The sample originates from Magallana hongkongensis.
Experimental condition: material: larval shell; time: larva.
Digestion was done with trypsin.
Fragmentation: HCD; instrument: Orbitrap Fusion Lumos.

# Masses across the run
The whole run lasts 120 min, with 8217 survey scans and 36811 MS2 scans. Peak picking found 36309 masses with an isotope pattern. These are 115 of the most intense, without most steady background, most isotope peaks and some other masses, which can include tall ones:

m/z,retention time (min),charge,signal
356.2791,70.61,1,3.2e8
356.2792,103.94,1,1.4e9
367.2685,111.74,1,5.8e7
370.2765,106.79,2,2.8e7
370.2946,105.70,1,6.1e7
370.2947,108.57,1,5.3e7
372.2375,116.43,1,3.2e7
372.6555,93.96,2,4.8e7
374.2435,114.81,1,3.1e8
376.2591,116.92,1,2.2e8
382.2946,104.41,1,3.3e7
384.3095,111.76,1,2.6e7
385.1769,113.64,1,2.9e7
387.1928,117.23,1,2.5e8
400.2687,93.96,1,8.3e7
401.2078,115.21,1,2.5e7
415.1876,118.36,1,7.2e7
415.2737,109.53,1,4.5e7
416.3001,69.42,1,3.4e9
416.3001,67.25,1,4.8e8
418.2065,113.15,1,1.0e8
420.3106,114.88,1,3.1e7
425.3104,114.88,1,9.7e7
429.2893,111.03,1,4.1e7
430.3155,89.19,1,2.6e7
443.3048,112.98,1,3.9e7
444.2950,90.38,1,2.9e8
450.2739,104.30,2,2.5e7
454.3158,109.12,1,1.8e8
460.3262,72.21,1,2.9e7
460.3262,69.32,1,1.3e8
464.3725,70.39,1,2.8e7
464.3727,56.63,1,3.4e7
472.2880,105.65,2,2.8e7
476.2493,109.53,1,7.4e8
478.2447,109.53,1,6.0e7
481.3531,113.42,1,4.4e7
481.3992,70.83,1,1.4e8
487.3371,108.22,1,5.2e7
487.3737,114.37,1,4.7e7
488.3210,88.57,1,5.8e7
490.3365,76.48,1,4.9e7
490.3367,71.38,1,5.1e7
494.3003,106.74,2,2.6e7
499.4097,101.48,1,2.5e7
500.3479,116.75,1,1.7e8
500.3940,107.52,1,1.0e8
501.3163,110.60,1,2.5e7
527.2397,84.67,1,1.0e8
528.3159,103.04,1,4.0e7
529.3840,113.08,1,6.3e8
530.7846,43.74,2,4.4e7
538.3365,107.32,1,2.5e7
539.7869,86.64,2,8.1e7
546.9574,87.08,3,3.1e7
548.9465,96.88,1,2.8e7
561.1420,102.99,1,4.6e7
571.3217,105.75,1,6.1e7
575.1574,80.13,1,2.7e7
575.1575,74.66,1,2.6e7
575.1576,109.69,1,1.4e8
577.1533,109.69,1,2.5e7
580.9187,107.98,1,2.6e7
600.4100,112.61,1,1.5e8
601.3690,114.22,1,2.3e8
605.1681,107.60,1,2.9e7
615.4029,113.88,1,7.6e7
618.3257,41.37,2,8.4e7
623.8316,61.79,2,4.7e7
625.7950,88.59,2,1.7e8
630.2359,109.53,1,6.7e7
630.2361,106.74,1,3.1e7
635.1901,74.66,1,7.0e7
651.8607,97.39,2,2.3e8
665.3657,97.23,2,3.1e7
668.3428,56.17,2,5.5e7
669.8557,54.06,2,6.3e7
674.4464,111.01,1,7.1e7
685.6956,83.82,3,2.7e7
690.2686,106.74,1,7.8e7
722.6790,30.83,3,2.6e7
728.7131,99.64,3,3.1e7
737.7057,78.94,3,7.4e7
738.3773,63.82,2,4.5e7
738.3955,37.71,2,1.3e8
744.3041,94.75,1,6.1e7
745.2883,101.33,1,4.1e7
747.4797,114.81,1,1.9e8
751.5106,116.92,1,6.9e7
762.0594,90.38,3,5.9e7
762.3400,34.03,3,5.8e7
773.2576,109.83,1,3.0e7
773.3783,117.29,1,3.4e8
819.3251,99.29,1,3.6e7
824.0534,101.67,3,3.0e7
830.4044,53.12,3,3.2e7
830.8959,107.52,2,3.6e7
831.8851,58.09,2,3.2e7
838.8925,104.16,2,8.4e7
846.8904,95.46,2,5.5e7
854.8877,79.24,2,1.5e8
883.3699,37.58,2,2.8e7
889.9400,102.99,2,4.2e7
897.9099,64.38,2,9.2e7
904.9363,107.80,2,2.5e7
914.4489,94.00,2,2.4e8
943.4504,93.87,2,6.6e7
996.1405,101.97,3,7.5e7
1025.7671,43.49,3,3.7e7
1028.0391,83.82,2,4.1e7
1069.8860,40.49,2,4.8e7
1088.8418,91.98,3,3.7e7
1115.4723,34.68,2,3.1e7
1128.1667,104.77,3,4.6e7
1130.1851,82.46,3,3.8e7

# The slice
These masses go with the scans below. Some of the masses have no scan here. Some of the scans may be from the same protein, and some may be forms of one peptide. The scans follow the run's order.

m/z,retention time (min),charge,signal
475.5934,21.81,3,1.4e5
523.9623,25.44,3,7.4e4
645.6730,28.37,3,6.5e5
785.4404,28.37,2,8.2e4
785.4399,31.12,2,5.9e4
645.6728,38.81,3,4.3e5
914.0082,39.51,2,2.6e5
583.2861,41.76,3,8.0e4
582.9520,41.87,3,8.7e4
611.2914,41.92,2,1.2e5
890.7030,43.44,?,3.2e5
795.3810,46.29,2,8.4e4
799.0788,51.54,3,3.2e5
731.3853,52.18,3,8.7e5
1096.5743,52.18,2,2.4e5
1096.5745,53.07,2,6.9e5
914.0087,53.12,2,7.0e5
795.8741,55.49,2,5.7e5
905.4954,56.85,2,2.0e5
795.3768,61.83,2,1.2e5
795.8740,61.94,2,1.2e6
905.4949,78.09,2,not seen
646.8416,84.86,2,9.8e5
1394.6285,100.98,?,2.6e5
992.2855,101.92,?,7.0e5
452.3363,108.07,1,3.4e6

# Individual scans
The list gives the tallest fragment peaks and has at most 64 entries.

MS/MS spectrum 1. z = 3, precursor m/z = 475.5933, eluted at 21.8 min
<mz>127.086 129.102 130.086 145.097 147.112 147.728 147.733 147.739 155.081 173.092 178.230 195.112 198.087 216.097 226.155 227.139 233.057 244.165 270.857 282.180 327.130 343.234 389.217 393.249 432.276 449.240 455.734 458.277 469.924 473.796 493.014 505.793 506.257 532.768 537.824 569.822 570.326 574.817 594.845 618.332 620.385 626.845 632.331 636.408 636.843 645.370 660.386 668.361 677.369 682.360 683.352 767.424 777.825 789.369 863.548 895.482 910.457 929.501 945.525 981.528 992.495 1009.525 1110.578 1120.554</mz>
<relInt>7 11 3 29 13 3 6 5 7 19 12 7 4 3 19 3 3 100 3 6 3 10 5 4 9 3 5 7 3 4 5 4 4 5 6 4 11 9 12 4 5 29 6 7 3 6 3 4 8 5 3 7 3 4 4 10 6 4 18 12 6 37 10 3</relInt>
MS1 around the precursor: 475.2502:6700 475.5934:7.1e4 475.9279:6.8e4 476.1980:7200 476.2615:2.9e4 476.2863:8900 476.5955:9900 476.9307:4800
Peptide matches:
#1 ATNQM[+15.9949]ARPPVVPK - 0.99
From: Uncharacterized protein (A0A8W8KRY8, Magallana gigas)
Matched peaks: 129.102 (y1-H2O), 130.086 (y1-NH3), 145.097 (a2), 147.112 (y1), 155.081 (b2-H2O), 173.092 (b2), 195.112 (internal-PP), 198.087 (internal-TN-H2O), 216.097 (internal-TN), 226.155 (y2-H2O), 227.139 (y2-NH3), 244.165 (y2), 343.234 (y3), 393.249 (internal-PPVV), 432.276 (y8^2+), 473.796 (y9-CH4SO^2+), 505.793 (y9^2+), 532.768 (b10-H2O^2+), 537.824 (y10-CH4SO^2+), 569.822 (y10^2+), 594.845 (y11-CH4SO^2+), 618.332 (y11-NH3^2+), 626.845 (y11^2+), 636.408 (y6), 645.370 (y12-CH4SO^2+), 668.361 (y12-H2O^2+), 677.369 (y12^2+), 789.369 (b7), 863.548 (y8)

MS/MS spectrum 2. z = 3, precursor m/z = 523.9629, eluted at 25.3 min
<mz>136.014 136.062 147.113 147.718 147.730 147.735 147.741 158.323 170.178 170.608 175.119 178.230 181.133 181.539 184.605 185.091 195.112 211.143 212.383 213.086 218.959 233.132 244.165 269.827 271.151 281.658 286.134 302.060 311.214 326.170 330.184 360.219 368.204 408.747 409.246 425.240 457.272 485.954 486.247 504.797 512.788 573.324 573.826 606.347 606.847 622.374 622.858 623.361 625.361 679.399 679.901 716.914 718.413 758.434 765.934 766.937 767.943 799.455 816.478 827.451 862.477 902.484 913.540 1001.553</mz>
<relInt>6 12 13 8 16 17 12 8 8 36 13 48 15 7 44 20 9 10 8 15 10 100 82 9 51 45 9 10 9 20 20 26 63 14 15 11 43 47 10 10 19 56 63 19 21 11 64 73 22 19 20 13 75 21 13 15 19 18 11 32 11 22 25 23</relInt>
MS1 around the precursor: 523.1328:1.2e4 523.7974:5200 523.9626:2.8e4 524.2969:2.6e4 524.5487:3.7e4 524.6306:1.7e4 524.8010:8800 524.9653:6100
Peptide matches:
#1 DPIVHARPITPEPK - 0.90
From: Uncharacterized protein (A0A8W8KRY8, Magallana gigas)
Matched peaks: 147.113 (y1), 185.091 (a2), 213.086 (b2), 244.165 (y2), 326.170 (b3), 409.246 (internal-PITP), 425.240 (b4), 504.797 (y9^2+), 573.324 (y10^2+), 573.826 (y10^2+ M+1), 622.858 (y11^2+), 623.361 (y11^2+ M+1), 679.399 (y12^2+), 679.901 (y12^2+ M+1)

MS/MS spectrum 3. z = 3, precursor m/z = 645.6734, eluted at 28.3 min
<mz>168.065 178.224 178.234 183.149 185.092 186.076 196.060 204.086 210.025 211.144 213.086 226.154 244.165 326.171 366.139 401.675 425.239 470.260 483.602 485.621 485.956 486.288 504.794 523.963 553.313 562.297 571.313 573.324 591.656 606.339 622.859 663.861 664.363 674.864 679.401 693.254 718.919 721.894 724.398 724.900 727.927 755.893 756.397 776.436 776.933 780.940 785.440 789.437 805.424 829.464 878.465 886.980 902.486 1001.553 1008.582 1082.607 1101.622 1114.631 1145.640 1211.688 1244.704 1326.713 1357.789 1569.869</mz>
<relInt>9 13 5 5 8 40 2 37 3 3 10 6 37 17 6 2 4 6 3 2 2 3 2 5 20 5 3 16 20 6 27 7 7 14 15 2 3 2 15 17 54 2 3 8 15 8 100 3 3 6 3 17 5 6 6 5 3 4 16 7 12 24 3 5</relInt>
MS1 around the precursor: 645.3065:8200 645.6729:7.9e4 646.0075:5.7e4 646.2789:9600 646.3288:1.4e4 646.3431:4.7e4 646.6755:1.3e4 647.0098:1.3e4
Peptide matches:
#1 DPIVHARPIT[+365.1322]PEPK - 0.90
From: Uncharacterized protein (A0A8W8KRY8, Magallana gigas)
Matched peaks: 168.065 (oxonium HexNAc-2H2O), 183.149 (internal-PI-CO), 185.092 (a2), 186.076 (oxonium HexNAc-H2O), 204.086 (oxonium HexNAc), 211.144 (internal-PI), 213.086 (b2), 226.154 (y2-H2O), 244.165 (y2), 326.171 (b3), 366.139 (oxonium HexHexNAc), 425.239 (b4), 470.260 (y4), 485.621 (y13^3+), 485.956 (y13^3+ M+1), 486.288 (y13^3+ M+2), 504.794 (y9^2+), 523.963 (Y0^3+), 562.297 (b5), 571.313 (y5), 573.324 (y10^2+), 591.656 (Y1^3+), 622.859 (y11^2+), 663.861 (b12^2+), 664.363 (b12^2+ M+1), 679.401 (y12^2+), 718.919 (y13-H2O^2+), 727.927 (y13^2+), 785.440 (Y0^2+), 789.437 (b7), 886.980 (Y1^2+), 1008.582 (y9), 1082.607 (b10-H2O), 1145.640 (y10), 1244.704 (y11), 1326.713 (b12), 1357.789 (y12), 1569.869 (Y0)

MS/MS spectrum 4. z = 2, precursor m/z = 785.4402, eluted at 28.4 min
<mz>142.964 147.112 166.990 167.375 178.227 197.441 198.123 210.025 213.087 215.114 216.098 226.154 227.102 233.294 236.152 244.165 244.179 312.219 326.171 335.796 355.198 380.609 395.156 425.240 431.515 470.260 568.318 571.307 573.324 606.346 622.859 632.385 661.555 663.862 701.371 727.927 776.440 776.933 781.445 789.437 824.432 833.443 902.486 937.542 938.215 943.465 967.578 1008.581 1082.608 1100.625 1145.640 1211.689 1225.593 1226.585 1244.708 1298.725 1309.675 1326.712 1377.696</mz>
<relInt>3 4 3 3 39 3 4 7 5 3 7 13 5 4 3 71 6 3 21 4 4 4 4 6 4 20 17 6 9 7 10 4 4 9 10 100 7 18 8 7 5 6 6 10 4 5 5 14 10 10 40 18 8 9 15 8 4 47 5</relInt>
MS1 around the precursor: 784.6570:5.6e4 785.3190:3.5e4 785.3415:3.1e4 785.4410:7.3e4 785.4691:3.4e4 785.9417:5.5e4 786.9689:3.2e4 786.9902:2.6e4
Same neutral mass as scan 2, in a different charge state, but 3 min later. Shared peaks include scan 2's b2, b3, b4, y1, y2, y10^2+ and y11^2+.
Peptide matches:
#1 DPIVHARPITPEPK - 0.99
From: Uncharacterized protein (A0A8W8KRY8, Magallana gigas)
Matched peaks: 147.112 (y1), 213.087 (b2), 226.154 (y2-H2O), 227.102 (internal-PE), 244.165 (y2), 326.171 (b3), 355.198 (y3-H2O), 425.240 (b4), 470.260 (y4), 571.307 (y5), 573.324 (y10^2+), 622.859 (y11^2+), 663.862 (b12^2+), 727.927 (y13^2+), 776.440 (parent-H2O^2+), 776.933 (parent-NH3^2+), 781.445 (y7), 789.437 (b7), 937.542 (y8), 1008.581 (y9), 1082.608 (b10-H2O), 1100.625 (b10), 1145.640 (y10), 1244.708 (y11), 1298.725 (a12), 1326.712 (b12)

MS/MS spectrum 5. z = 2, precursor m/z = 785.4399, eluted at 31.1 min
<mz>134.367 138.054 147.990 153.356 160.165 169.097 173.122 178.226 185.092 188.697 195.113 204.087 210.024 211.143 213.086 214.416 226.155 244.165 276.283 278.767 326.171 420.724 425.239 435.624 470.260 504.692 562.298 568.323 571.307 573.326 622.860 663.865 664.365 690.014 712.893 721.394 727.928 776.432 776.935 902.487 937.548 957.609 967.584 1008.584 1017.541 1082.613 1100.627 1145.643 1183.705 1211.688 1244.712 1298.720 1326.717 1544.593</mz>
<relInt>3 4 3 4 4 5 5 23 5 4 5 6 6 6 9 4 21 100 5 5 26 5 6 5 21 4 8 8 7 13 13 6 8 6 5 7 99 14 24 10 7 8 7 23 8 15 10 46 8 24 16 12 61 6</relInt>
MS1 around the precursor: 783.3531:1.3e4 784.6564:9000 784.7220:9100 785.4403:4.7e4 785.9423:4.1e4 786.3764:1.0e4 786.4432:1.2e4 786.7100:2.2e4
Same precursor as scan 4, but 3 min later. Shared peaks include scan 4's y5, y8, y9, y10, y10^2+, y11, y11^2+ and y13^2+.
Peptide matches:
#1 DPIVHARPITPEPK - 0.99
From: Uncharacterized protein (A0A8W8KRY8, Magallana gigas)
Matched peaks: 185.092 (a2), 211.143 (internal-PI), 213.086 (b2), 226.155 (y2-H2O), 244.165 (y2), 326.171 (b3), 425.239 (b4), 470.260 (y4), 562.298 (b5), 571.307 (y5), 573.326 (y10^2+), 622.860 (y11^2+), 663.865 (b12^2+), 664.365 (b12^2+ M+1), 727.928 (y13^2+), 776.432 (parent-H2O^2+), 776.935 (parent-NH3^2+), 937.548 (y8), 1008.584 (y9), 1082.613 (b10-H2O), 1100.627 (b10), 1145.643 (y10), 1244.712 (y11), 1298.720 (a12), 1326.717 (b12)

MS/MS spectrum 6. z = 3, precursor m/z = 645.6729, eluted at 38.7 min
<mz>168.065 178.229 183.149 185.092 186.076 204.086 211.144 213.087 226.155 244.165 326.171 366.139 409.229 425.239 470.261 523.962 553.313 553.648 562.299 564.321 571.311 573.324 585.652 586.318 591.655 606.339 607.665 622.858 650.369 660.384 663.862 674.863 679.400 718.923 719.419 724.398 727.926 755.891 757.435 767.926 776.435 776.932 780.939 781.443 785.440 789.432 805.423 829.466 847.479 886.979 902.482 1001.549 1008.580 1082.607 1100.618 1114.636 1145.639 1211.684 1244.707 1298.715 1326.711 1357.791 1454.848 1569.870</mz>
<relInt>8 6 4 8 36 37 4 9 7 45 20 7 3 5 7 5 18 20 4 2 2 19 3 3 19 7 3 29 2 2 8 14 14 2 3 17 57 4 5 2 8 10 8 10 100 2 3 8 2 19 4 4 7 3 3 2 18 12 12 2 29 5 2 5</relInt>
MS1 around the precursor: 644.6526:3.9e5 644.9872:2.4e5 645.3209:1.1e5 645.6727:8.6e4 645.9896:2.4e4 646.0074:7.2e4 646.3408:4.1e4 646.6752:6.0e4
Peptide matches:
#1 DPIVHARPIT[+365.1322]PEPK - 0.90
From: Uncharacterized protein (A0A8W8KRY8, Magallana gigas)
Matched peaks: 168.065 (oxonium HexNAc-2H2O), 183.149 (internal-PI-CO), 185.092 (a2), 186.076 (oxonium HexNAc-H2O), 204.086 (oxonium HexNAc), 211.144 (internal-PI), 213.087 (b2), 226.155 (y2-H2O), 244.165 (y2), 326.171 (b3), 366.139 (oxonium HexHexNAc), 425.239 (b4), 470.261 (y4), 523.962 (Y0^3+), 562.299 (b5), 564.321 (y10-H2O^2+), 571.311 (y5), 573.324 (y10^2+), 591.655 (Y1^3+), 622.858 (y11^2+), 663.862 (b12^2+), 679.400 (y12^2+), 718.923 (y13-H2O^2+), 719.419 (y13-NH3^2+), 727.926 (y13^2+), 781.443 (y7), 785.440 (Y0^2+), 789.432 (b7), 886.979 (Y1^2+), 1008.580 (y9), 1082.607 (b10-H2O), 1100.618 (b10), 1145.639 (y10), 1244.707 (y11), 1298.715 (a12), 1326.711 (b12), 1357.791 (y12), 1454.848 (y13), 1569.870 (Y0)

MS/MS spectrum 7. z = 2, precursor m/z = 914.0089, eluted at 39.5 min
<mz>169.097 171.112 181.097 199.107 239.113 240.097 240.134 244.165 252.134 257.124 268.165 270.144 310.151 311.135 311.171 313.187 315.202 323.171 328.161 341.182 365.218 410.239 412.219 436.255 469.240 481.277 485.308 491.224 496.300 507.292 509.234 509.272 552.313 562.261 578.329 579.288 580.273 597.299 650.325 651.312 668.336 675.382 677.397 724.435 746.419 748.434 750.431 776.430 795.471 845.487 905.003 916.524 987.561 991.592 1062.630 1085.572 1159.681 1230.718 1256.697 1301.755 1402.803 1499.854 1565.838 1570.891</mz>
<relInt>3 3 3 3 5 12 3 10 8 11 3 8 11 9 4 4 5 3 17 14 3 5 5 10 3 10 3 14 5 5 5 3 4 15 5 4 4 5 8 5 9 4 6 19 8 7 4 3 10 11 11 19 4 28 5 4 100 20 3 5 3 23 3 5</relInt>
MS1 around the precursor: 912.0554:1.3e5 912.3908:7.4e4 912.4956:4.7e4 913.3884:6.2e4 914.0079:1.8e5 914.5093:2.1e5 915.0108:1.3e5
Peptide matches:
#1 QQAPTAAPAPVAPAAAVAPK - 0.99
From: Uncharacterized protein (A0A8W8KRY8, Magallana gigas)
Matched peaks: 169.097 (internal-AP), 171.112 (internal-VA), 181.097 (internal-PT-H2O), 199.107 (internal-PT), 239.113 (b2-H2O), 240.097 (b2-NH3), 240.134 (internal-AAP), 244.165 (y2), 252.134 (internal-APT-H2O), 257.124 (b2), 268.165 (internal-APV), 270.144 (internal-APT), 310.151 (b3-H2O), 311.135 (b3-NH3), 311.171 (internal-AAPA), 313.187 (internal-AAAV), 315.202 (y3), 328.161 (b3), 341.182 (internal-APTA), 365.218 (internal-PAPV), 410.239 (internal-PAAAV), 436.255 (internal-PAPVA), 481.277 (internal-PAAAVA), 485.308 (y5), 496.300 (y11^2+), 507.292 (internal-PVAPAA), 509.234 (b5-NH3), 509.272 (internal-PTAAPA), 579.288 (b6-H2O), 580.273 (b6-NH3), 597.299 (b6), 650.325 (b7-H2O), 651.312 (b7-NH3), 668.336 (b7), 724.435 (y8), 750.431 (y17^2+), 795.471 (y9), 905.003 (parent-H2O^2+), 991.592 (y11), 1062.630 (y12), 1085.572 (b12-H2O), 1159.681 (y13), 1230.718 (y14), 1301.755 (y15), 1402.803 (y16), 1499.854 (y17), 1565.838 (b18-H2O), 1570.891 (y18)

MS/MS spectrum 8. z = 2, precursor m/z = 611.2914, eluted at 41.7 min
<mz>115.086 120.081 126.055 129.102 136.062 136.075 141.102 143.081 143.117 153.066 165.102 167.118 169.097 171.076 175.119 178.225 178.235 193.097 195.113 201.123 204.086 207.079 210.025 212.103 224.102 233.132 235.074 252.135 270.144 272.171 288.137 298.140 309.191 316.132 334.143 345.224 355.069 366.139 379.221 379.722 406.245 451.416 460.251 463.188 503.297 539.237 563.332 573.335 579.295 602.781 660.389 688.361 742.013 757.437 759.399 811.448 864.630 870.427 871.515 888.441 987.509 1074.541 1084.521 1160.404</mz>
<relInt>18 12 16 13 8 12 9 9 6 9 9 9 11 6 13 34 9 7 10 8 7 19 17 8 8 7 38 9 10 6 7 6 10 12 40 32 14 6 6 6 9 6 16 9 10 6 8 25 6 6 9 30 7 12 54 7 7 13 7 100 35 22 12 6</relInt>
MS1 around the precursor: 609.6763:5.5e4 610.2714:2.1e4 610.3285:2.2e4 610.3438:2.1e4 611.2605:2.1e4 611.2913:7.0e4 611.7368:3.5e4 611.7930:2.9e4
Peptide matches:
#1 M[+15.9949]SVYKQFM[+15.9949]R - 0.30
#2 other - 0.70
From: Mitochondrial nucleoid factor 1 (A0A8W8HSC2, Magallana gigas), if the peptide is right
Matched peaks: 120.081 (imm(F)), 136.075 (imm(Y)), 171.076 (b2-CH4SO), 175.119 (y1), 207.079 (a2), 235.074 (b2), 270.144 (b3-CH4SO), 316.132 (b3-H2O), 334.143 (b3), 579.295 (parent-CH4SO^2+), 602.781 (parent-NH3^2+), 888.441 (y6), 987.509 (y7), 1074.541 (y8)

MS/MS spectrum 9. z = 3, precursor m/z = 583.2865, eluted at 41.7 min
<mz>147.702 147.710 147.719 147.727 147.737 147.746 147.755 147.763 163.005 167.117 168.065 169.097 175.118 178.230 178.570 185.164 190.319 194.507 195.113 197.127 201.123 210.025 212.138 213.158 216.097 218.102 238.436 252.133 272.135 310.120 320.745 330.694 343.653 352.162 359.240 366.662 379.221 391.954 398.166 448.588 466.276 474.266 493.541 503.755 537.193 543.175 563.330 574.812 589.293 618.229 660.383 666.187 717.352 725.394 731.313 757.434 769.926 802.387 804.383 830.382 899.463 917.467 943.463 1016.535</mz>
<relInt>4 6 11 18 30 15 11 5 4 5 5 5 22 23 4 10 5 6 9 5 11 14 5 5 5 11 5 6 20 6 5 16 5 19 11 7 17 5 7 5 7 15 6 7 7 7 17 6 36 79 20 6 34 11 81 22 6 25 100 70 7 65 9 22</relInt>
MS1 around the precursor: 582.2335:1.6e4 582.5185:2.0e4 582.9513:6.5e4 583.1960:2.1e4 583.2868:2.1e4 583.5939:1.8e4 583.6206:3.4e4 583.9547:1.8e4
Peptide matches:
#1 RN[+0.9840]GC[+57.0215]EIVLSQDDAIR isolated at M+1 - 0.90
From: Uncharacterized protein (A0A8W8KRY8, Magallana gigas)
Matched peaks: 175.118 (y1), 185.164 (internal-IV-CO), 201.123 (internal-LS), 213.158 (internal-IV), 216.097 (internal-SQ), 272.135 (b2), 359.240 (y3), 474.266 (y4), 589.293 (y5), 618.229 (b5), 717.352 (y6), 731.313 (b6), 802.387 (a7), 804.383 (y7), 830.382 (b7), 899.463 (y8-H2O), 917.467 (y8), 943.463 (b8), 1016.535 (y9)

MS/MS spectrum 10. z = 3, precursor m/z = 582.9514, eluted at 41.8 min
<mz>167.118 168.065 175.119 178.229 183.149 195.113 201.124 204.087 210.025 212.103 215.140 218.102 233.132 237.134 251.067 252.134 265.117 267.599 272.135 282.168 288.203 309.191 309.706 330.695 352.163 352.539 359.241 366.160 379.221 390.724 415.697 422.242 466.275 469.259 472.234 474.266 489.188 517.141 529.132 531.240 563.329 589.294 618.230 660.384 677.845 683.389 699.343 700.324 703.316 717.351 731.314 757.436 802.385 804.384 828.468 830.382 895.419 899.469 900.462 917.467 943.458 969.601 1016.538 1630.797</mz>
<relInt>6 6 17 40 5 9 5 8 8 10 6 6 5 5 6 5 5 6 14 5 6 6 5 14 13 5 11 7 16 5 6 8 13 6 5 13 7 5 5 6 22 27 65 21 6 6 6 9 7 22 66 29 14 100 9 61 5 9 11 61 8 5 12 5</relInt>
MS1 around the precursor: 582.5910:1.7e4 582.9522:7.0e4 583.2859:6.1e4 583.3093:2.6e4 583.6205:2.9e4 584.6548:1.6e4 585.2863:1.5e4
Peptide matches:
#1 RN[+0.9840]GC[+57.0215]EIVLSQDDAIR - 0.99
From: Uncharacterized protein (A0A8W8KRY8, Magallana gigas)
Matched peaks: 175.119 (y1), 201.124 (internal-LS), 272.135 (b2), 288.203 (y2), 359.241 (y3), 366.160 (b6^2+), 415.697 (b7^2+), 472.234 (b8^2+), 474.266 (y4), 489.188 (b4), 589.294 (y5), 618.230 (b5), 699.343 (y6-H2O), 700.324 (y6-NH3), 703.316 (a6), 717.351 (y6), 731.314 (b6), 802.385 (a7), 804.384 (y7), 830.382 (b7), 917.467 (y8), 943.458 (b8), 1016.538 (y9)

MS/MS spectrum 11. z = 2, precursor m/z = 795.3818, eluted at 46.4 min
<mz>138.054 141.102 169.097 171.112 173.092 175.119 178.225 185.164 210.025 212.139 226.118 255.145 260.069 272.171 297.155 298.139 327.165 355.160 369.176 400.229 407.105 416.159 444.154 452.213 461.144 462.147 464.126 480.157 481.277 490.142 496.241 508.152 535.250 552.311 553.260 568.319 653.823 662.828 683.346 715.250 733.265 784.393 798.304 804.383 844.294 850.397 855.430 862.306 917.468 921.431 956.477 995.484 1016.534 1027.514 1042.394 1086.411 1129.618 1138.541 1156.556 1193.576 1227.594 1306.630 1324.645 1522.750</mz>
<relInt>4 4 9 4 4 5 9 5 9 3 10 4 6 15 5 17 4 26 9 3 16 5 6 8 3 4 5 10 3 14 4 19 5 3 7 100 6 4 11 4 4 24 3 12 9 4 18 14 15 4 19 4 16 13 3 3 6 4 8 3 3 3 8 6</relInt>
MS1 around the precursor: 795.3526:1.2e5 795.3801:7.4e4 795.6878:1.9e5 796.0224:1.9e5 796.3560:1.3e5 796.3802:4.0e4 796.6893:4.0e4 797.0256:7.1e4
Against scan 10, the neutral mass is about 157.08 Da lighter. Shared peaks include that scan's y1, y7, y8 and y9. Moved by the same mass: scan 10's b5 to 461.144 (b4 here).
Peptide matches:
#1 NGC[+57.0215]EIVLSQDDAIR - 0.90
From: Uncharacterized protein (A0A8W8KRY8, Magallana gigas)
Matched peaks: 175.119 (y1), 461.144 (b4), 804.383 (y7), 917.468 (y8), 1016.534 (y9), 1129.618 (y10)

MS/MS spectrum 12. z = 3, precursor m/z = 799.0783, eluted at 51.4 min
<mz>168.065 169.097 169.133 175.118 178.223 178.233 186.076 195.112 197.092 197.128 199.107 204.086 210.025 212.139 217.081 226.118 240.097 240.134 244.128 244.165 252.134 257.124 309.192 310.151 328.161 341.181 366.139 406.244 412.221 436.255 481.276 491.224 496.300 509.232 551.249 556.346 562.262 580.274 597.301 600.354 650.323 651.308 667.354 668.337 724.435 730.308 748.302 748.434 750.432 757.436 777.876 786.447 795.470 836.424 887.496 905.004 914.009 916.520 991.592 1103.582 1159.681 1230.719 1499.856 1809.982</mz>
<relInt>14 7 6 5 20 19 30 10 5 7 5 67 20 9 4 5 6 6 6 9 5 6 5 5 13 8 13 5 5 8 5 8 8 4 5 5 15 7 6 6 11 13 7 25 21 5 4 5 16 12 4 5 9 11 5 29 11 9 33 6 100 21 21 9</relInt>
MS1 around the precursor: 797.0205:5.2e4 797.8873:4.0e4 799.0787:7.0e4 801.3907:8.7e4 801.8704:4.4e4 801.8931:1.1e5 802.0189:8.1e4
Peptide matches:
#1 QQAPT[+568.2116]AAPAPVAPAAAVAPK - 0.90
From: Uncharacterized protein (A0A8W8KRY8, Magallana gigas)
Matched peaks: 168.065 (oxonium HexNAc-2H2O), 169.097 (internal-AP), 169.133 (internal-PV-CO), 186.076 (oxonium HexNAc-H2O), 197.128 (internal-PV), 199.107 (internal-PT), 204.086 (oxonium HexNAc), 226.118 (internal-TAA-H2O), 240.097 (b2-NH3), 240.134 (internal-AAP), 244.128 (internal-TAA), 244.165 (y2), 257.124 (b2), 310.151 (b3-H2O), 328.161 (b3), 341.181 (internal-APTA), 366.139 (oxonium HexHexNAc), 436.255 (internal-PAPVA), 481.276 (internal-PAAAVA), 496.300 (y11^2+), 509.232 (b5-NH3), 556.346 (y6), 580.274 (b6-NH3), 597.301 (b6), 650.323 (b7-H2O), 651.308 (b7-NH3), 668.337 (b7), 724.435 (y8), 750.432 (y17^2+), 795.470 (y9), 836.424 (b9), 914.009 (Y0^2+), 991.592 (y11), 1103.582 (b12), 1159.681 (y13), 1230.719 (y14), 1499.856 (y17)

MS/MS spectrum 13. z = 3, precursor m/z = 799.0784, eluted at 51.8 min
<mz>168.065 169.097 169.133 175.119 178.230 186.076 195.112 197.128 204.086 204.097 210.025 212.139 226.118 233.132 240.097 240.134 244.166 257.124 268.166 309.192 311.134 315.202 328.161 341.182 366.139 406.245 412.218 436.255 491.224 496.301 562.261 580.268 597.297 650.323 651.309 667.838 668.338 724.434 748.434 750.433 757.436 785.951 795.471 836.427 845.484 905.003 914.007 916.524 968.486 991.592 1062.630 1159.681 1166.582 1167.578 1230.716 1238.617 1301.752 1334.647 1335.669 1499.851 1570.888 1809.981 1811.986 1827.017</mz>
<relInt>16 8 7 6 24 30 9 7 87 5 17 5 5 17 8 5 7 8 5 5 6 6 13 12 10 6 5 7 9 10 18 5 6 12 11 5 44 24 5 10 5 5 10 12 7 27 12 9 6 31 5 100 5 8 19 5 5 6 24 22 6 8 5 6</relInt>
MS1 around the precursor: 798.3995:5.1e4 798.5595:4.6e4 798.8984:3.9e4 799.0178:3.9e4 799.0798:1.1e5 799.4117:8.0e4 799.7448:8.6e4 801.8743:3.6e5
Peptide matches:
#1 QQAPT[+568.2116]AAPAPVAPAAAVAPK - 0.90
From: Uncharacterized protein (A0A8W8KRY8, Magallana gigas)
Matched peaks: 168.065 (oxonium HexNAc-2H2O), 169.097 (internal-AP), 169.133 (internal-PV-CO), 186.076 (oxonium HexNAc-H2O), 197.128 (internal-PV), 204.086 (oxonium HexNAc), 240.097 (b2-NH3), 240.134 (internal-AAP), 244.166 (y2), 257.124 (b2), 268.166 (internal-APV), 311.134 (b3-NH3), 315.202 (y3), 328.161 (b3), 341.182 (internal-APTA), 366.139 (oxonium HexHexNAc), 436.255 (internal-PAPVA), 496.301 (y11^2+), 580.268 (b6-NH3), 597.297 (b6), 650.323 (b7-H2O), 651.309 (b7-NH3), 668.338 (b7), 724.434 (y8), 750.433 (y17^2+), 785.951 (y18^2+), 795.471 (y9), 836.427 (b9), 914.007 (Y0^2+), 991.592 (y11), 1062.630 (y12), 1159.681 (y13), 1230.716 (y14), 1301.752 (y15), 1499.851 (y17), 1570.888 (y18), 1827.017 (Y0)

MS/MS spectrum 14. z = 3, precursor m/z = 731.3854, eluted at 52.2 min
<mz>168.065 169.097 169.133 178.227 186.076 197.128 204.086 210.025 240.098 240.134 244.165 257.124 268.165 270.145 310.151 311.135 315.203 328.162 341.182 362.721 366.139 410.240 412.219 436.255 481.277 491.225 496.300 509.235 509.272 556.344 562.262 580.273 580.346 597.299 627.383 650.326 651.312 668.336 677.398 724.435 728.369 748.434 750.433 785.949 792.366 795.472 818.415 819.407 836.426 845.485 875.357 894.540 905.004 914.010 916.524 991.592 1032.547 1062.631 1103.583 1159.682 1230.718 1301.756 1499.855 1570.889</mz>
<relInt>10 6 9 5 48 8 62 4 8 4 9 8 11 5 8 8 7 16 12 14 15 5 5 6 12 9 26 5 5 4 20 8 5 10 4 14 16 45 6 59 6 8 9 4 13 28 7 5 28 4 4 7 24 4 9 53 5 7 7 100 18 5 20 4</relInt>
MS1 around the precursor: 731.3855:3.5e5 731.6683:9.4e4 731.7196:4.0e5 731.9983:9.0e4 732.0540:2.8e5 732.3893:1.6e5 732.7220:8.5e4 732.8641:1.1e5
Peptide matches:
#1 QQAPT[+365.1322]AAPAPVAPAAAVAPK - 0.90
From: Uncharacterized protein (A0A8W8KRY8, Magallana gigas)
Matched peaks: 168.065 (oxonium HexNAc-2H2O), 169.097 (internal-AP), 169.133 (internal-PV-CO), 186.076 (oxonium HexNAc-H2O), 197.128 (internal-PV), 204.086 (oxonium HexNAc), 240.098 (b2-NH3), 240.134 (internal-AAP), 244.165 (y2), 257.124 (b2), 268.165 (internal-APV), 270.145 (internal-APT), 310.151 (b3-H2O), 311.135 (b3-NH3), 315.203 (y3), 328.162 (b3), 341.182 (internal-APTA), 362.721 (y8^2+), 366.139 (oxonium HexHexNAc), 410.240 (internal-PAAAV), 436.255 (internal-PAPVA), 481.277 (internal-PAAAVA), 496.300 (y11^2+), 509.235 (b5-NH3), 509.272 (internal-PTAAPA), 556.344 (y6), 580.273 (b6-NH3), 580.346 (y13^2+), 597.299 (b6), 627.383 (y7), 650.326 (b7-H2O), 651.312 (b7-NH3), 668.336 (b7), 724.435 (y8), 750.433 (y17^2+), 785.949 (y18^2+), 795.472 (y9), 818.415 (b9-H2O), 819.407 (b9-NH3), 836.426 (b9), 894.540 (y10), 914.010 (Y0^2+), 991.592 (y11), 1032.547 (b11), 1062.631 (y12), 1103.583 (b12), 1159.682 (y13), 1230.718 (y14), 1301.756 (y15), 1499.855 (y17), 1570.889 (y18)

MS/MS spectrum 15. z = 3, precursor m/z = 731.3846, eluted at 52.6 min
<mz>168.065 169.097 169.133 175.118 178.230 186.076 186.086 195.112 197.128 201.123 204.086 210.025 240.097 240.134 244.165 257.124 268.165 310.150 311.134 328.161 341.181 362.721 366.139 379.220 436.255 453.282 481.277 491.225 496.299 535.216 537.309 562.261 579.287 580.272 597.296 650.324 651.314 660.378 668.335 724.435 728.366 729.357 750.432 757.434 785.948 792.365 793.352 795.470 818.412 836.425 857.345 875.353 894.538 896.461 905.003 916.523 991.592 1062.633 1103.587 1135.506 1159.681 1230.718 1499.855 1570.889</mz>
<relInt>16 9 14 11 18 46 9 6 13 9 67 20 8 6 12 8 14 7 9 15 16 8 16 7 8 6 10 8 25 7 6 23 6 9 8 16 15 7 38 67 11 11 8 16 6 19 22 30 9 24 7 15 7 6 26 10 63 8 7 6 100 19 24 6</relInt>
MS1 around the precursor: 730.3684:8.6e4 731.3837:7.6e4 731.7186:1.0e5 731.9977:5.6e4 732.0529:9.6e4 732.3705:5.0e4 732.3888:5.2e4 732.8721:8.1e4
Peptide matches: unassigned

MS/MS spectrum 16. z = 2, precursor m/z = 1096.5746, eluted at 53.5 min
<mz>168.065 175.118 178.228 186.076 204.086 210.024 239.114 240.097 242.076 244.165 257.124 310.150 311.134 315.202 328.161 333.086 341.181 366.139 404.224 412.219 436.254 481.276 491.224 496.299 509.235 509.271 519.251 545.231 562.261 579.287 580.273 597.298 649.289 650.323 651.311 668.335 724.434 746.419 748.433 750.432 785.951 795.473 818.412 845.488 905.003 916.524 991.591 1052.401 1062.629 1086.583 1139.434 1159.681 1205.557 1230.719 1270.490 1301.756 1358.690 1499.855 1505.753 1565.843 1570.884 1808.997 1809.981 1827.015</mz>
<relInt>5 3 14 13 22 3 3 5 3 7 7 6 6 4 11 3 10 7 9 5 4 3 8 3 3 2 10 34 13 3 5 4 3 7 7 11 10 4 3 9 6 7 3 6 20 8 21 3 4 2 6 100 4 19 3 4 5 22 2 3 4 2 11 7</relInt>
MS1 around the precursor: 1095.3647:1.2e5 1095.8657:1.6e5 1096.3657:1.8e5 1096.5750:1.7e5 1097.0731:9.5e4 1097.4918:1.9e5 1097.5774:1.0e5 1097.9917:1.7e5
Peptide matches:
#1 QQAPT[+365.1322]AAPAPVAPAAAVAPK - 0.90
From: Uncharacterized protein (A0A8W8KRY8, Magallana gigas)
Matched peaks: 168.065 (oxonium HexNAc-2H2O), 186.076 (oxonium HexNAc-H2O), 204.086 (oxonium HexNAc), 239.114 (b2-H2O), 240.097 (b2-NH3), 244.165 (y2), 257.124 (b2), 310.150 (b3-H2O), 311.134 (b3-NH3), 315.202 (y3), 328.161 (b3), 341.181 (internal-APTA), 366.139 (oxonium HexHexNAc), 436.254 (internal-PAPVA), 481.276 (internal-PAAAVA), 496.299 (y11^2+), 509.235 (b5-NH3), 509.271 (internal-PTAAPA), 579.287 (b6-H2O), 580.273 (b6-NH3), 597.298 (b6), 650.323 (b7-H2O), 651.311 (b7-NH3), 668.335 (b7), 724.434 (y8), 750.432 (y17^2+), 785.951 (y18^2+), 795.473 (y9), 818.412 (b9-H2O), 991.591 (y11), 1062.629 (y12), 1159.681 (y13), 1230.719 (y14), 1301.756 (y15), 1499.855 (y17), 1565.843 (b18-H2O), 1570.884 (y18), 1827.015 (Y0)

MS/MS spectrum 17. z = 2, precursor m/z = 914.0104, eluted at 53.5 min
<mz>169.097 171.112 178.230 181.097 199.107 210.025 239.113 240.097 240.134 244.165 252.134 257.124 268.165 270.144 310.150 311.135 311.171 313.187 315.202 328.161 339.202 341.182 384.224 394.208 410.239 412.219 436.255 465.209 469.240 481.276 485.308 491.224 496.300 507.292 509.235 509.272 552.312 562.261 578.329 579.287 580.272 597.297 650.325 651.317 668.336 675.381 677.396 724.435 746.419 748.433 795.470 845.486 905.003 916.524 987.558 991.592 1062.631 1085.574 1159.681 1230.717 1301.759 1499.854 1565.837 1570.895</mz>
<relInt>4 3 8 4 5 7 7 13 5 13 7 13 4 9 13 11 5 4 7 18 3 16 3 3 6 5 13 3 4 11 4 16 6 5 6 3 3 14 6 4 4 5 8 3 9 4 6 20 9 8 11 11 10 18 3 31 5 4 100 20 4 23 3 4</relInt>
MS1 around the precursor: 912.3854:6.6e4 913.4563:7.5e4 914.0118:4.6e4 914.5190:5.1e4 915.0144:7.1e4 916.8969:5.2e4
The same precursor as scan 7, but 14 min later. The peaks in common include scan 7's y11, y11^2+, y12, y13, y14, y15, y17 and y18.
Peptide matches:
#1 QQAPTAAPAPVAPAAAVAPK - 0.99
From: Uncharacterized protein (A0A8W8KRY8, Magallana gigas)
Matched peaks: 169.097 (internal-AP), 171.112 (internal-VA), 181.097 (internal-PT-H2O), 199.107 (internal-PT), 239.113 (b2-H2O), 240.097 (b2-NH3), 240.134 (internal-AAP), 244.165 (y2), 252.134 (internal-APT-H2O), 257.124 (b2), 268.165 (internal-APV), 270.144 (internal-APT), 310.150 (b3-H2O), 311.135 (b3-NH3), 311.171 (internal-AAPA), 313.187 (internal-AAAV), 315.202 (y3), 328.161 (b3), 339.202 (internal-APVA), 341.182 (internal-APTA), 410.239 (internal-PAAAV), 436.255 (internal-PAPVA), 481.276 (internal-PAAAVA), 485.308 (y5), 496.300 (y11^2+), 507.292 (internal-PVAPAA), 509.235 (b5-NH3), 509.272 (internal-PTAAPA), 579.287 (b6-H2O), 580.272 (b6-NH3), 597.297 (b6), 650.325 (b7-H2O), 668.336 (b7), 724.435 (y8), 795.470 (y9), 905.003 (parent-H2O^2+), 991.592 (y11), 1062.631 (y12), 1085.574 (b12-H2O), 1159.681 (y13), 1230.717 (y14), 1301.759 (y15), 1499.854 (y17), 1565.837 (b18-H2O), 1570.895 (y18)

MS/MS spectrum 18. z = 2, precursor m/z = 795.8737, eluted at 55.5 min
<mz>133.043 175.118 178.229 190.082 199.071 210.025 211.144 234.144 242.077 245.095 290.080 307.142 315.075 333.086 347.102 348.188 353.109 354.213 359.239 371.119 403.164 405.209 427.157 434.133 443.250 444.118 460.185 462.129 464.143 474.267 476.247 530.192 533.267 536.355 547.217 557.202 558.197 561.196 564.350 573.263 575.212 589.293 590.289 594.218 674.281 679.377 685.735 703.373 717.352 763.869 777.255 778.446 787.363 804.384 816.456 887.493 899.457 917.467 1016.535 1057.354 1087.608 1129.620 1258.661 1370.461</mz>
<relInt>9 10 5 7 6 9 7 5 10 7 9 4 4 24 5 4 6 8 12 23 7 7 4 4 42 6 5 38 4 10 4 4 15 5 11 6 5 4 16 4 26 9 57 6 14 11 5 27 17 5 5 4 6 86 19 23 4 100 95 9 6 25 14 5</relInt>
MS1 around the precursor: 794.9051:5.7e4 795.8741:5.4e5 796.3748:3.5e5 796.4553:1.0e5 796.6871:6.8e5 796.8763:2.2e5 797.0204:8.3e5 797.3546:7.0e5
Relative to scan 11, this peptide measures about 0.98 Da heavier. Recurring here: that scan's y1, y7, y8, y9 and y10. Moved by the same mass: that scan's b4 to 462.129.
Peptide matches:
#1 N[+0.9840]GC[+57.0215]EIVLSQDDAIR - 0.99
From: Uncharacterized protein (A0A8W8KRY8, Magallana gigas)
Matched peaks: 133.043 (imm(C(cam))), 175.118 (y1), 290.080 (internal-C[+57.0215]E), 315.075 (b3-H2O), 333.086 (b3), 347.102 (internal-GC[+57.0215]E), 359.239 (y3), 403.164 (internal-C[+57.0215]EI), 434.133 (a4), 444.118 (b4-H2O), 460.185 (internal-GC[+57.0215]EI), 462.129 (b4), 474.267 (y4), 547.217 (a5), 557.202 (b5-H2O), 575.212 (b5), 589.293 (y5), 674.281 (b6), 717.352 (y6), 787.363 (b7), 804.384 (y7), 899.457 (y8-H2O), 917.467 (y8), 1016.535 (y9), 1129.620 (y10), 1258.661 (y11)

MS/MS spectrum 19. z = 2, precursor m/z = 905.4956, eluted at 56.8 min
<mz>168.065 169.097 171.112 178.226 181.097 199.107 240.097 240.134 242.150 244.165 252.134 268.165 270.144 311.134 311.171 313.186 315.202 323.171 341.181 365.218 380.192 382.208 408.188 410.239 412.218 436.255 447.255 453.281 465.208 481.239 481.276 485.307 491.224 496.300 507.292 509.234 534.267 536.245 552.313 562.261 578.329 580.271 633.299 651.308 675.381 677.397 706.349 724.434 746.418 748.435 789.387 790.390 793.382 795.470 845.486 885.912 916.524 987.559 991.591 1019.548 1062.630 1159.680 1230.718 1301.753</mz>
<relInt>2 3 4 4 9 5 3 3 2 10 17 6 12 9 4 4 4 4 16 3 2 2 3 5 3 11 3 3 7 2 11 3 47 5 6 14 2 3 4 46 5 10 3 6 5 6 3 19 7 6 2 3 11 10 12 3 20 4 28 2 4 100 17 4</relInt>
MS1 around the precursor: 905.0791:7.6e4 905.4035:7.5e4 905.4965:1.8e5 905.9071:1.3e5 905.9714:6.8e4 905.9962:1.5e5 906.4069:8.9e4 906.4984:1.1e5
Relative to scan 7, the neutral mass is about 17.03 Da lighter. Recurring here: that scan's y8, y9, y11, y11^2+, y12, y13, y14 and y15. Shifted by that mass: scan 7's b2 to 240.097, b3 to 311.134, b6 to 580.271, b7 to 651.308.
Peptide matches:
#1 [-17.0265]-QQAPTAAPAPVAPAAAVAPK - 0.99
From: Uncharacterized protein (A0A8W8KRY8, Magallana gigas)
Matched peaks: 169.097 (internal-AP), 171.112 (internal-VA), 181.097 (internal-PT-H2O), 199.107 (internal-PT), 240.097 (b2), 240.134 (internal-AAP), 242.150 (internal-AAV), 244.165 (y2), 252.134 (internal-APT-H2O), 268.165 (internal-APV), 270.144 (internal-APT), 311.134 (b3), 311.171 (internal-AAPA), 313.186 (internal-AAAV), 315.202 (y3), 341.181 (internal-APTA), 365.218 (internal-PAPV), 380.192 (a4), 408.188 (b4), 410.239 (internal-PAAAV), 436.255 (internal-PAPVA), 481.239 (a5), 481.276 (internal-PAAAVA), 485.307 (y5), 491.224 (b5-H2O), 496.300 (y11^2+), 507.292 (internal-PVAPAA), 509.234 (b5), 562.261 (b6-H2O), 580.271 (b6), 633.299 (b7-H2O), 651.308 (b7), 724.434 (y8), 795.470 (y9), 991.591 (y11), 1062.630 (y12), 1159.680 (y13), 1230.718 (y14), 1301.753 (y15)

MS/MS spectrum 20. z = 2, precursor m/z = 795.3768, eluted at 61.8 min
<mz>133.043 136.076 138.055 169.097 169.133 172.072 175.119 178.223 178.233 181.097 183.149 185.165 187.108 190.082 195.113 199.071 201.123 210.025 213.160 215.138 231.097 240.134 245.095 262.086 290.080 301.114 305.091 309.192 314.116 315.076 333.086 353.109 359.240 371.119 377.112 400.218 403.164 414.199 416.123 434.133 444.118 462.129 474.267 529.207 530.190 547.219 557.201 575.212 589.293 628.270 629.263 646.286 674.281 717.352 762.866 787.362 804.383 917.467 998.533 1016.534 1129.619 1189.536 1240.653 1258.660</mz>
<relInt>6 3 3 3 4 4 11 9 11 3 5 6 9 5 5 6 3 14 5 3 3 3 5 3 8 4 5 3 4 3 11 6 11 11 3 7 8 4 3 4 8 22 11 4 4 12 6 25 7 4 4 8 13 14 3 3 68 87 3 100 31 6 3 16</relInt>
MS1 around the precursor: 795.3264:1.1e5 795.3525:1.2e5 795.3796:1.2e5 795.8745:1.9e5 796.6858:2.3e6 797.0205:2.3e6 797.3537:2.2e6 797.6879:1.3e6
The same precursor as scan 11, but 15 min later. The peaks in common include scan 11's y1, y7, y8, y9 and y10.
Peptide matches:
#1 NGC[+57.0215]EIVLSQDDAIR - 0.90
From: Uncharacterized protein (A0A8W8KRY8, Magallana gigas)
Matched peaks: 133.043 (imm(C(cam))), 172.072 (b2), 175.119 (y1), 185.165 (internal-IV-CO), 201.123 (internal-LS), 213.160 (internal-IV), 262.086 (internal-C[+57.0215]E-CO), 290.080 (internal-C[+57.0215]E), 315.076 (b3-NH3), 359.240 (y3), 403.164 (internal-C[+57.0215]EI), 444.118 (b4-NH3), 474.267 (y4), 557.201 (b5-NH3), 589.293 (y5), 717.352 (y6), 787.362 (y7-NH3), 804.383 (y7), 917.467 (y8), 998.533 (y9-H2O), 1016.534 (y9), 1129.619 (y10), 1240.653 (y11-H2O), 1258.660 (y11)

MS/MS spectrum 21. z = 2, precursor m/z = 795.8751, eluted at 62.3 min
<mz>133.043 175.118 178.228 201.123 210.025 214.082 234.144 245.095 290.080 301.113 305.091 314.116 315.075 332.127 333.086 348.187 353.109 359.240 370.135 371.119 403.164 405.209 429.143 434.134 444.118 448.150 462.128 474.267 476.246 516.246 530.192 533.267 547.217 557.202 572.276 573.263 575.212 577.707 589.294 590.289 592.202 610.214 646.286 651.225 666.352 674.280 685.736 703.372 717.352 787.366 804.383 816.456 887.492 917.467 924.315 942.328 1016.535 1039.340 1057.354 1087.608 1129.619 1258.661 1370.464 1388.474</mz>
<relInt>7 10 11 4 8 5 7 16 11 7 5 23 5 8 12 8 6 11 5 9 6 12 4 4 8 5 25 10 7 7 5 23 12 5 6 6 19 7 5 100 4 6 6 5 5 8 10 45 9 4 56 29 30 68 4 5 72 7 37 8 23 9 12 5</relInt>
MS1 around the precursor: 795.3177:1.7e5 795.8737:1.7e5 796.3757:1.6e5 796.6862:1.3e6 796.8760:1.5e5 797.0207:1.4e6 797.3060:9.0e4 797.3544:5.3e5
Same precursor as scan 18, but 7 min later. The peaks in common include scan 18's y4, y5, y6, y7, y8, y9, y10 and y11.
Peptide matches:
#1 N[+0.9840]GC[+57.0215]EIVLSQDDAIR - 0.99
From: Uncharacterized protein (A0A8W8KRY8, Magallana gigas)
Matched peaks: 133.043 (imm(C(cam))), 175.118 (y1), 305.091 (a3), 315.075 (b3-H2O), 333.086 (b3), 359.240 (y3), 403.164 (internal-C[+57.0215]EI), 434.134 (a4), 444.118 (b4-H2O), 462.128 (b4), 474.267 (y4), 547.217 (a5), 557.202 (b5-H2O), 575.212 (b5), 589.294 (y5), 646.286 (a6), 674.280 (b6), 717.352 (y6), 787.366 (b7), 804.383 (y7), 917.467 (y8), 1016.535 (y9), 1129.619 (y10), 1258.661 (y11)

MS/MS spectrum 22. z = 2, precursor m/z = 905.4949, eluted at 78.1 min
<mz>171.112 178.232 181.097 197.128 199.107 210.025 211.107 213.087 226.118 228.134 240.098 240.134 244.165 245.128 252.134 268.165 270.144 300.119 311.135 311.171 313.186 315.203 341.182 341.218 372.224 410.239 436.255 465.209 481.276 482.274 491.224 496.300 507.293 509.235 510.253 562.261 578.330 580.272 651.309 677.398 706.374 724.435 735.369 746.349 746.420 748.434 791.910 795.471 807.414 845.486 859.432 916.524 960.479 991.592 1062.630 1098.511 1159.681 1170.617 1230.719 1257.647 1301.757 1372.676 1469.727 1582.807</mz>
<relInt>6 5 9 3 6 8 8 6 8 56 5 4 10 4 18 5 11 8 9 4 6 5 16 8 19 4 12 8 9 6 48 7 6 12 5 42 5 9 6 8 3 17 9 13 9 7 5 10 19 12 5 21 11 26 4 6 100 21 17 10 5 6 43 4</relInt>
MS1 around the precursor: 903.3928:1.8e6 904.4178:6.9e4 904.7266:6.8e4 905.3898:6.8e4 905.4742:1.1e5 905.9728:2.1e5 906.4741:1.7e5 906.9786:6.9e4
Same precursor as scan 19, but 21 min later. The peaks in common include that scan's y8, y9, y11, y11^2+, y12, y13, y14 and y15.
Peptide matches:
#1 [-17.0265]-QQAPTAAPAPVAPAAAVAPK - 0.99
From: Uncharacterized protein (A0A8W8KRY8, Magallana gigas)
Matched peaks: 171.112 (internal-VA), 181.097 (internal-PT-H2O), 197.128 (internal-PV), 199.107 (internal-PT), 240.098 (b2), 240.134 (internal-AAP), 244.165 (y2), 252.134 (internal-APT-H2O), 268.165 (internal-APV), 270.144 (internal-APT), 311.135 (b3), 311.171 (internal-AAPA), 313.186 (internal-AAAV), 315.203 (y3), 341.182 (internal-APTA), 410.239 (internal-PAAAV), 436.255 (internal-PAPVA), 481.276 (internal-PAAAVA), 491.224 (b5-H2O), 496.300 (y11^2+), 507.293 (internal-PVAPAA), 509.235 (b5), 562.261 (b6-H2O), 580.272 (b6), 651.309 (b7), 724.435 (y8), 795.471 (y9), 991.592 (y11), 1062.630 (y12), 1159.681 (y13), 1230.719 (y14), 1301.757 (y15)
Probable second peptide in the scan: VQLPDSPITINMEPQK, charge 2, m/z 905.47; its peaks: 228.134 (b2), 341.218 (b3), 372.224 (y3), 746.349 (y6), 859.432 (y7), 960.479 (y8), 1170.617 (y10), 1257.647 (y11), 1372.676 (y12), 1469.727 (y13), 1582.807 (y14)

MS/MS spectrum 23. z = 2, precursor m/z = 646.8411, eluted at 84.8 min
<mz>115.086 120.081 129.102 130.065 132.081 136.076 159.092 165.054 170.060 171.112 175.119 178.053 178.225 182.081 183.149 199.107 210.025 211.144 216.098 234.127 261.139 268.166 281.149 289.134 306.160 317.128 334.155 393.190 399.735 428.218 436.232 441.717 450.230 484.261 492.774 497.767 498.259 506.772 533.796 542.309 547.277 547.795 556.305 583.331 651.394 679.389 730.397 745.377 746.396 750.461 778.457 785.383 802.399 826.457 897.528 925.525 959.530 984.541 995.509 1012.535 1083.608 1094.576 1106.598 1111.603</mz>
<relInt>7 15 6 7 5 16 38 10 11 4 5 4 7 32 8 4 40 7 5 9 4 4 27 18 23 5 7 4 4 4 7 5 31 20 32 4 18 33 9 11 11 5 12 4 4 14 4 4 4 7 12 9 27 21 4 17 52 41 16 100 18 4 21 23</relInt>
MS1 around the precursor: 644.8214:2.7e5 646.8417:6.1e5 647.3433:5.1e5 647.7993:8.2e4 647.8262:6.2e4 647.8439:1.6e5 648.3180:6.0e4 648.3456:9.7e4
Peptide matches:
#1 WFGRPTGPLVY - 0.99
From: Uncharacterized protein (A0A8W8KRY8, Magallana gigas)
Matched peaks: 120.081 (imm(F)), 136.076 (imm(Y)), 159.092 (imm(W)), 171.112 (internal-PT-CO), 182.081 (y1), 183.149 (internal-PL-CO), 199.107 (internal-PT), 211.144 (internal-PL), 268.166 (internal-GPL), 281.149 (y2), 306.160 (a2), 334.155 (b2), 393.190 (b7-NH3^2+), 441.717 (b8-NH3^2+), 450.230 (b8^2+), 497.767 (b9-H2O^2+), 498.259 (b9-NH3^2+), 506.772 (b9^2+), 547.277 (b4), 547.795 (b10-NH3^2+), 556.305 (b10^2+), 745.377 (b6), 802.399 (b7), 959.530 (y9), 984.541 (a9), 995.509 (b9-NH3), 1012.535 (b9), 1083.608 (a10), 1094.576 (b10-NH3), 1106.598 (y10), 1111.603 (b10)

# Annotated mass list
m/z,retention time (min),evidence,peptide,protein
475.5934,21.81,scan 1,ATNQM[+15.9949]ARPPVVPK,Uncharacterized protein (A0A8W8KRY8)
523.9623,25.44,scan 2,DPIVHARPITPEPK,Uncharacterized protein (A0A8W8KRY8)
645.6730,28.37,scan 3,DPIVHARPIT[+365.1322]PEPK,Uncharacterized protein (A0A8W8KRY8)
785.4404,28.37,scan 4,DPIVHARPITPEPK,Uncharacterized protein (A0A8W8KRY8)
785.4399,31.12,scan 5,DPIVHARPITPEPK,Uncharacterized protein (A0A8W8KRY8)
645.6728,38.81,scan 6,DPIVHARPIT[+365.1322]PEPK,Uncharacterized protein (A0A8W8KRY8)
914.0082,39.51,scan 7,QQAPTAAPAPVAPAAAVAPK,Uncharacterized protein (A0A8W8KRY8)
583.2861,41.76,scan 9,RN[+0.9840]GC[+57.0215]EIVLSQDDAIR isolated at M+1,Uncharacterized protein (A0A8W8KRY8)
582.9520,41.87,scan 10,RN[+0.9840]GC[+57.0215]EIVLSQDDAIR,Uncharacterized protein (A0A8W8KRY8)
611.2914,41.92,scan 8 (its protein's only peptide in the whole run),M[+15.9949]SVYKQFM[+15.9949]R (only a guess),"Mitochondrial nucleoid factor 1 (A0A8W8HSC2), if the peptide is right (rests on one peptide)"
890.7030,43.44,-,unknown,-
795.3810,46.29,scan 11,NGC[+57.0215]EIVLSQDDAIR,Uncharacterized protein (A0A8W8KRY8)
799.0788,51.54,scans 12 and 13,QQAPT[+568.2116]AAPAPVAPAAAVAPK,Uncharacterized protein (A0A8W8KRY8)
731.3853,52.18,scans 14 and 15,QQAPT[+365.1322]AAPAPVAPAAAVAPK,Uncharacterized protein (A0A8W8KRY8)
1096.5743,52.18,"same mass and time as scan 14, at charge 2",QQAPT[+365.1322]AAPAPVAPAAAVAPK,Uncharacterized protein (A0A8W8KRY8)
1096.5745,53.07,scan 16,QQAPT[+365.1322]AAPAPVAPAAAVAPK,Uncharacterized protein (A0A8W8KRY8)
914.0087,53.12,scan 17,QQAPTAAPAPVAPAAAVAPK,Uncharacterized protein (A0A8W8KRY8)
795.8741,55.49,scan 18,N[+0.9840]GC[+57.0215]EIVLSQDDAIR,Uncharacterized protein (A0A8W8KRY8)
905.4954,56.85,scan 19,[-17.0265]-QQAPTAAPAPVAPAAAVAPK,Uncharacterized protein (A0A8W8KRY8)
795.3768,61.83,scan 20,NGC[+57.0215]EIVLSQDDAIR,Uncharacterized protein (A0A8W8KRY8)
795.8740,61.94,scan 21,N[+0.9840]GC[+57.0215]EIVLSQDDAIR,Uncharacterized protein (A0A8W8KRY8)
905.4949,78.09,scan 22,[-17.0265]-QQAPTAAPAPVAPAAAVAPK,Uncharacterized protein (A0A8W8KRY8)
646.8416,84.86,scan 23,WFGRPTGPLVY,Uncharacterized protein (A0A8W8KRY8)
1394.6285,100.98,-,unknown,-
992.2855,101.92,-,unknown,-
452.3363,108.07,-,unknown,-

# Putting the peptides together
- Scans 1, 2, 3, 4, 5, 6, 7, 9, 10, 11, 12, 13, 14, 16, 17, 18, 19, 20, 21, 22 and 23: 6 peptides of Uncharacterized protein (A0A8W8KRY8, Magallana gigas). These scans cover residues 69-88, 102-114, 140-153 and 229-254 of its 259 residues.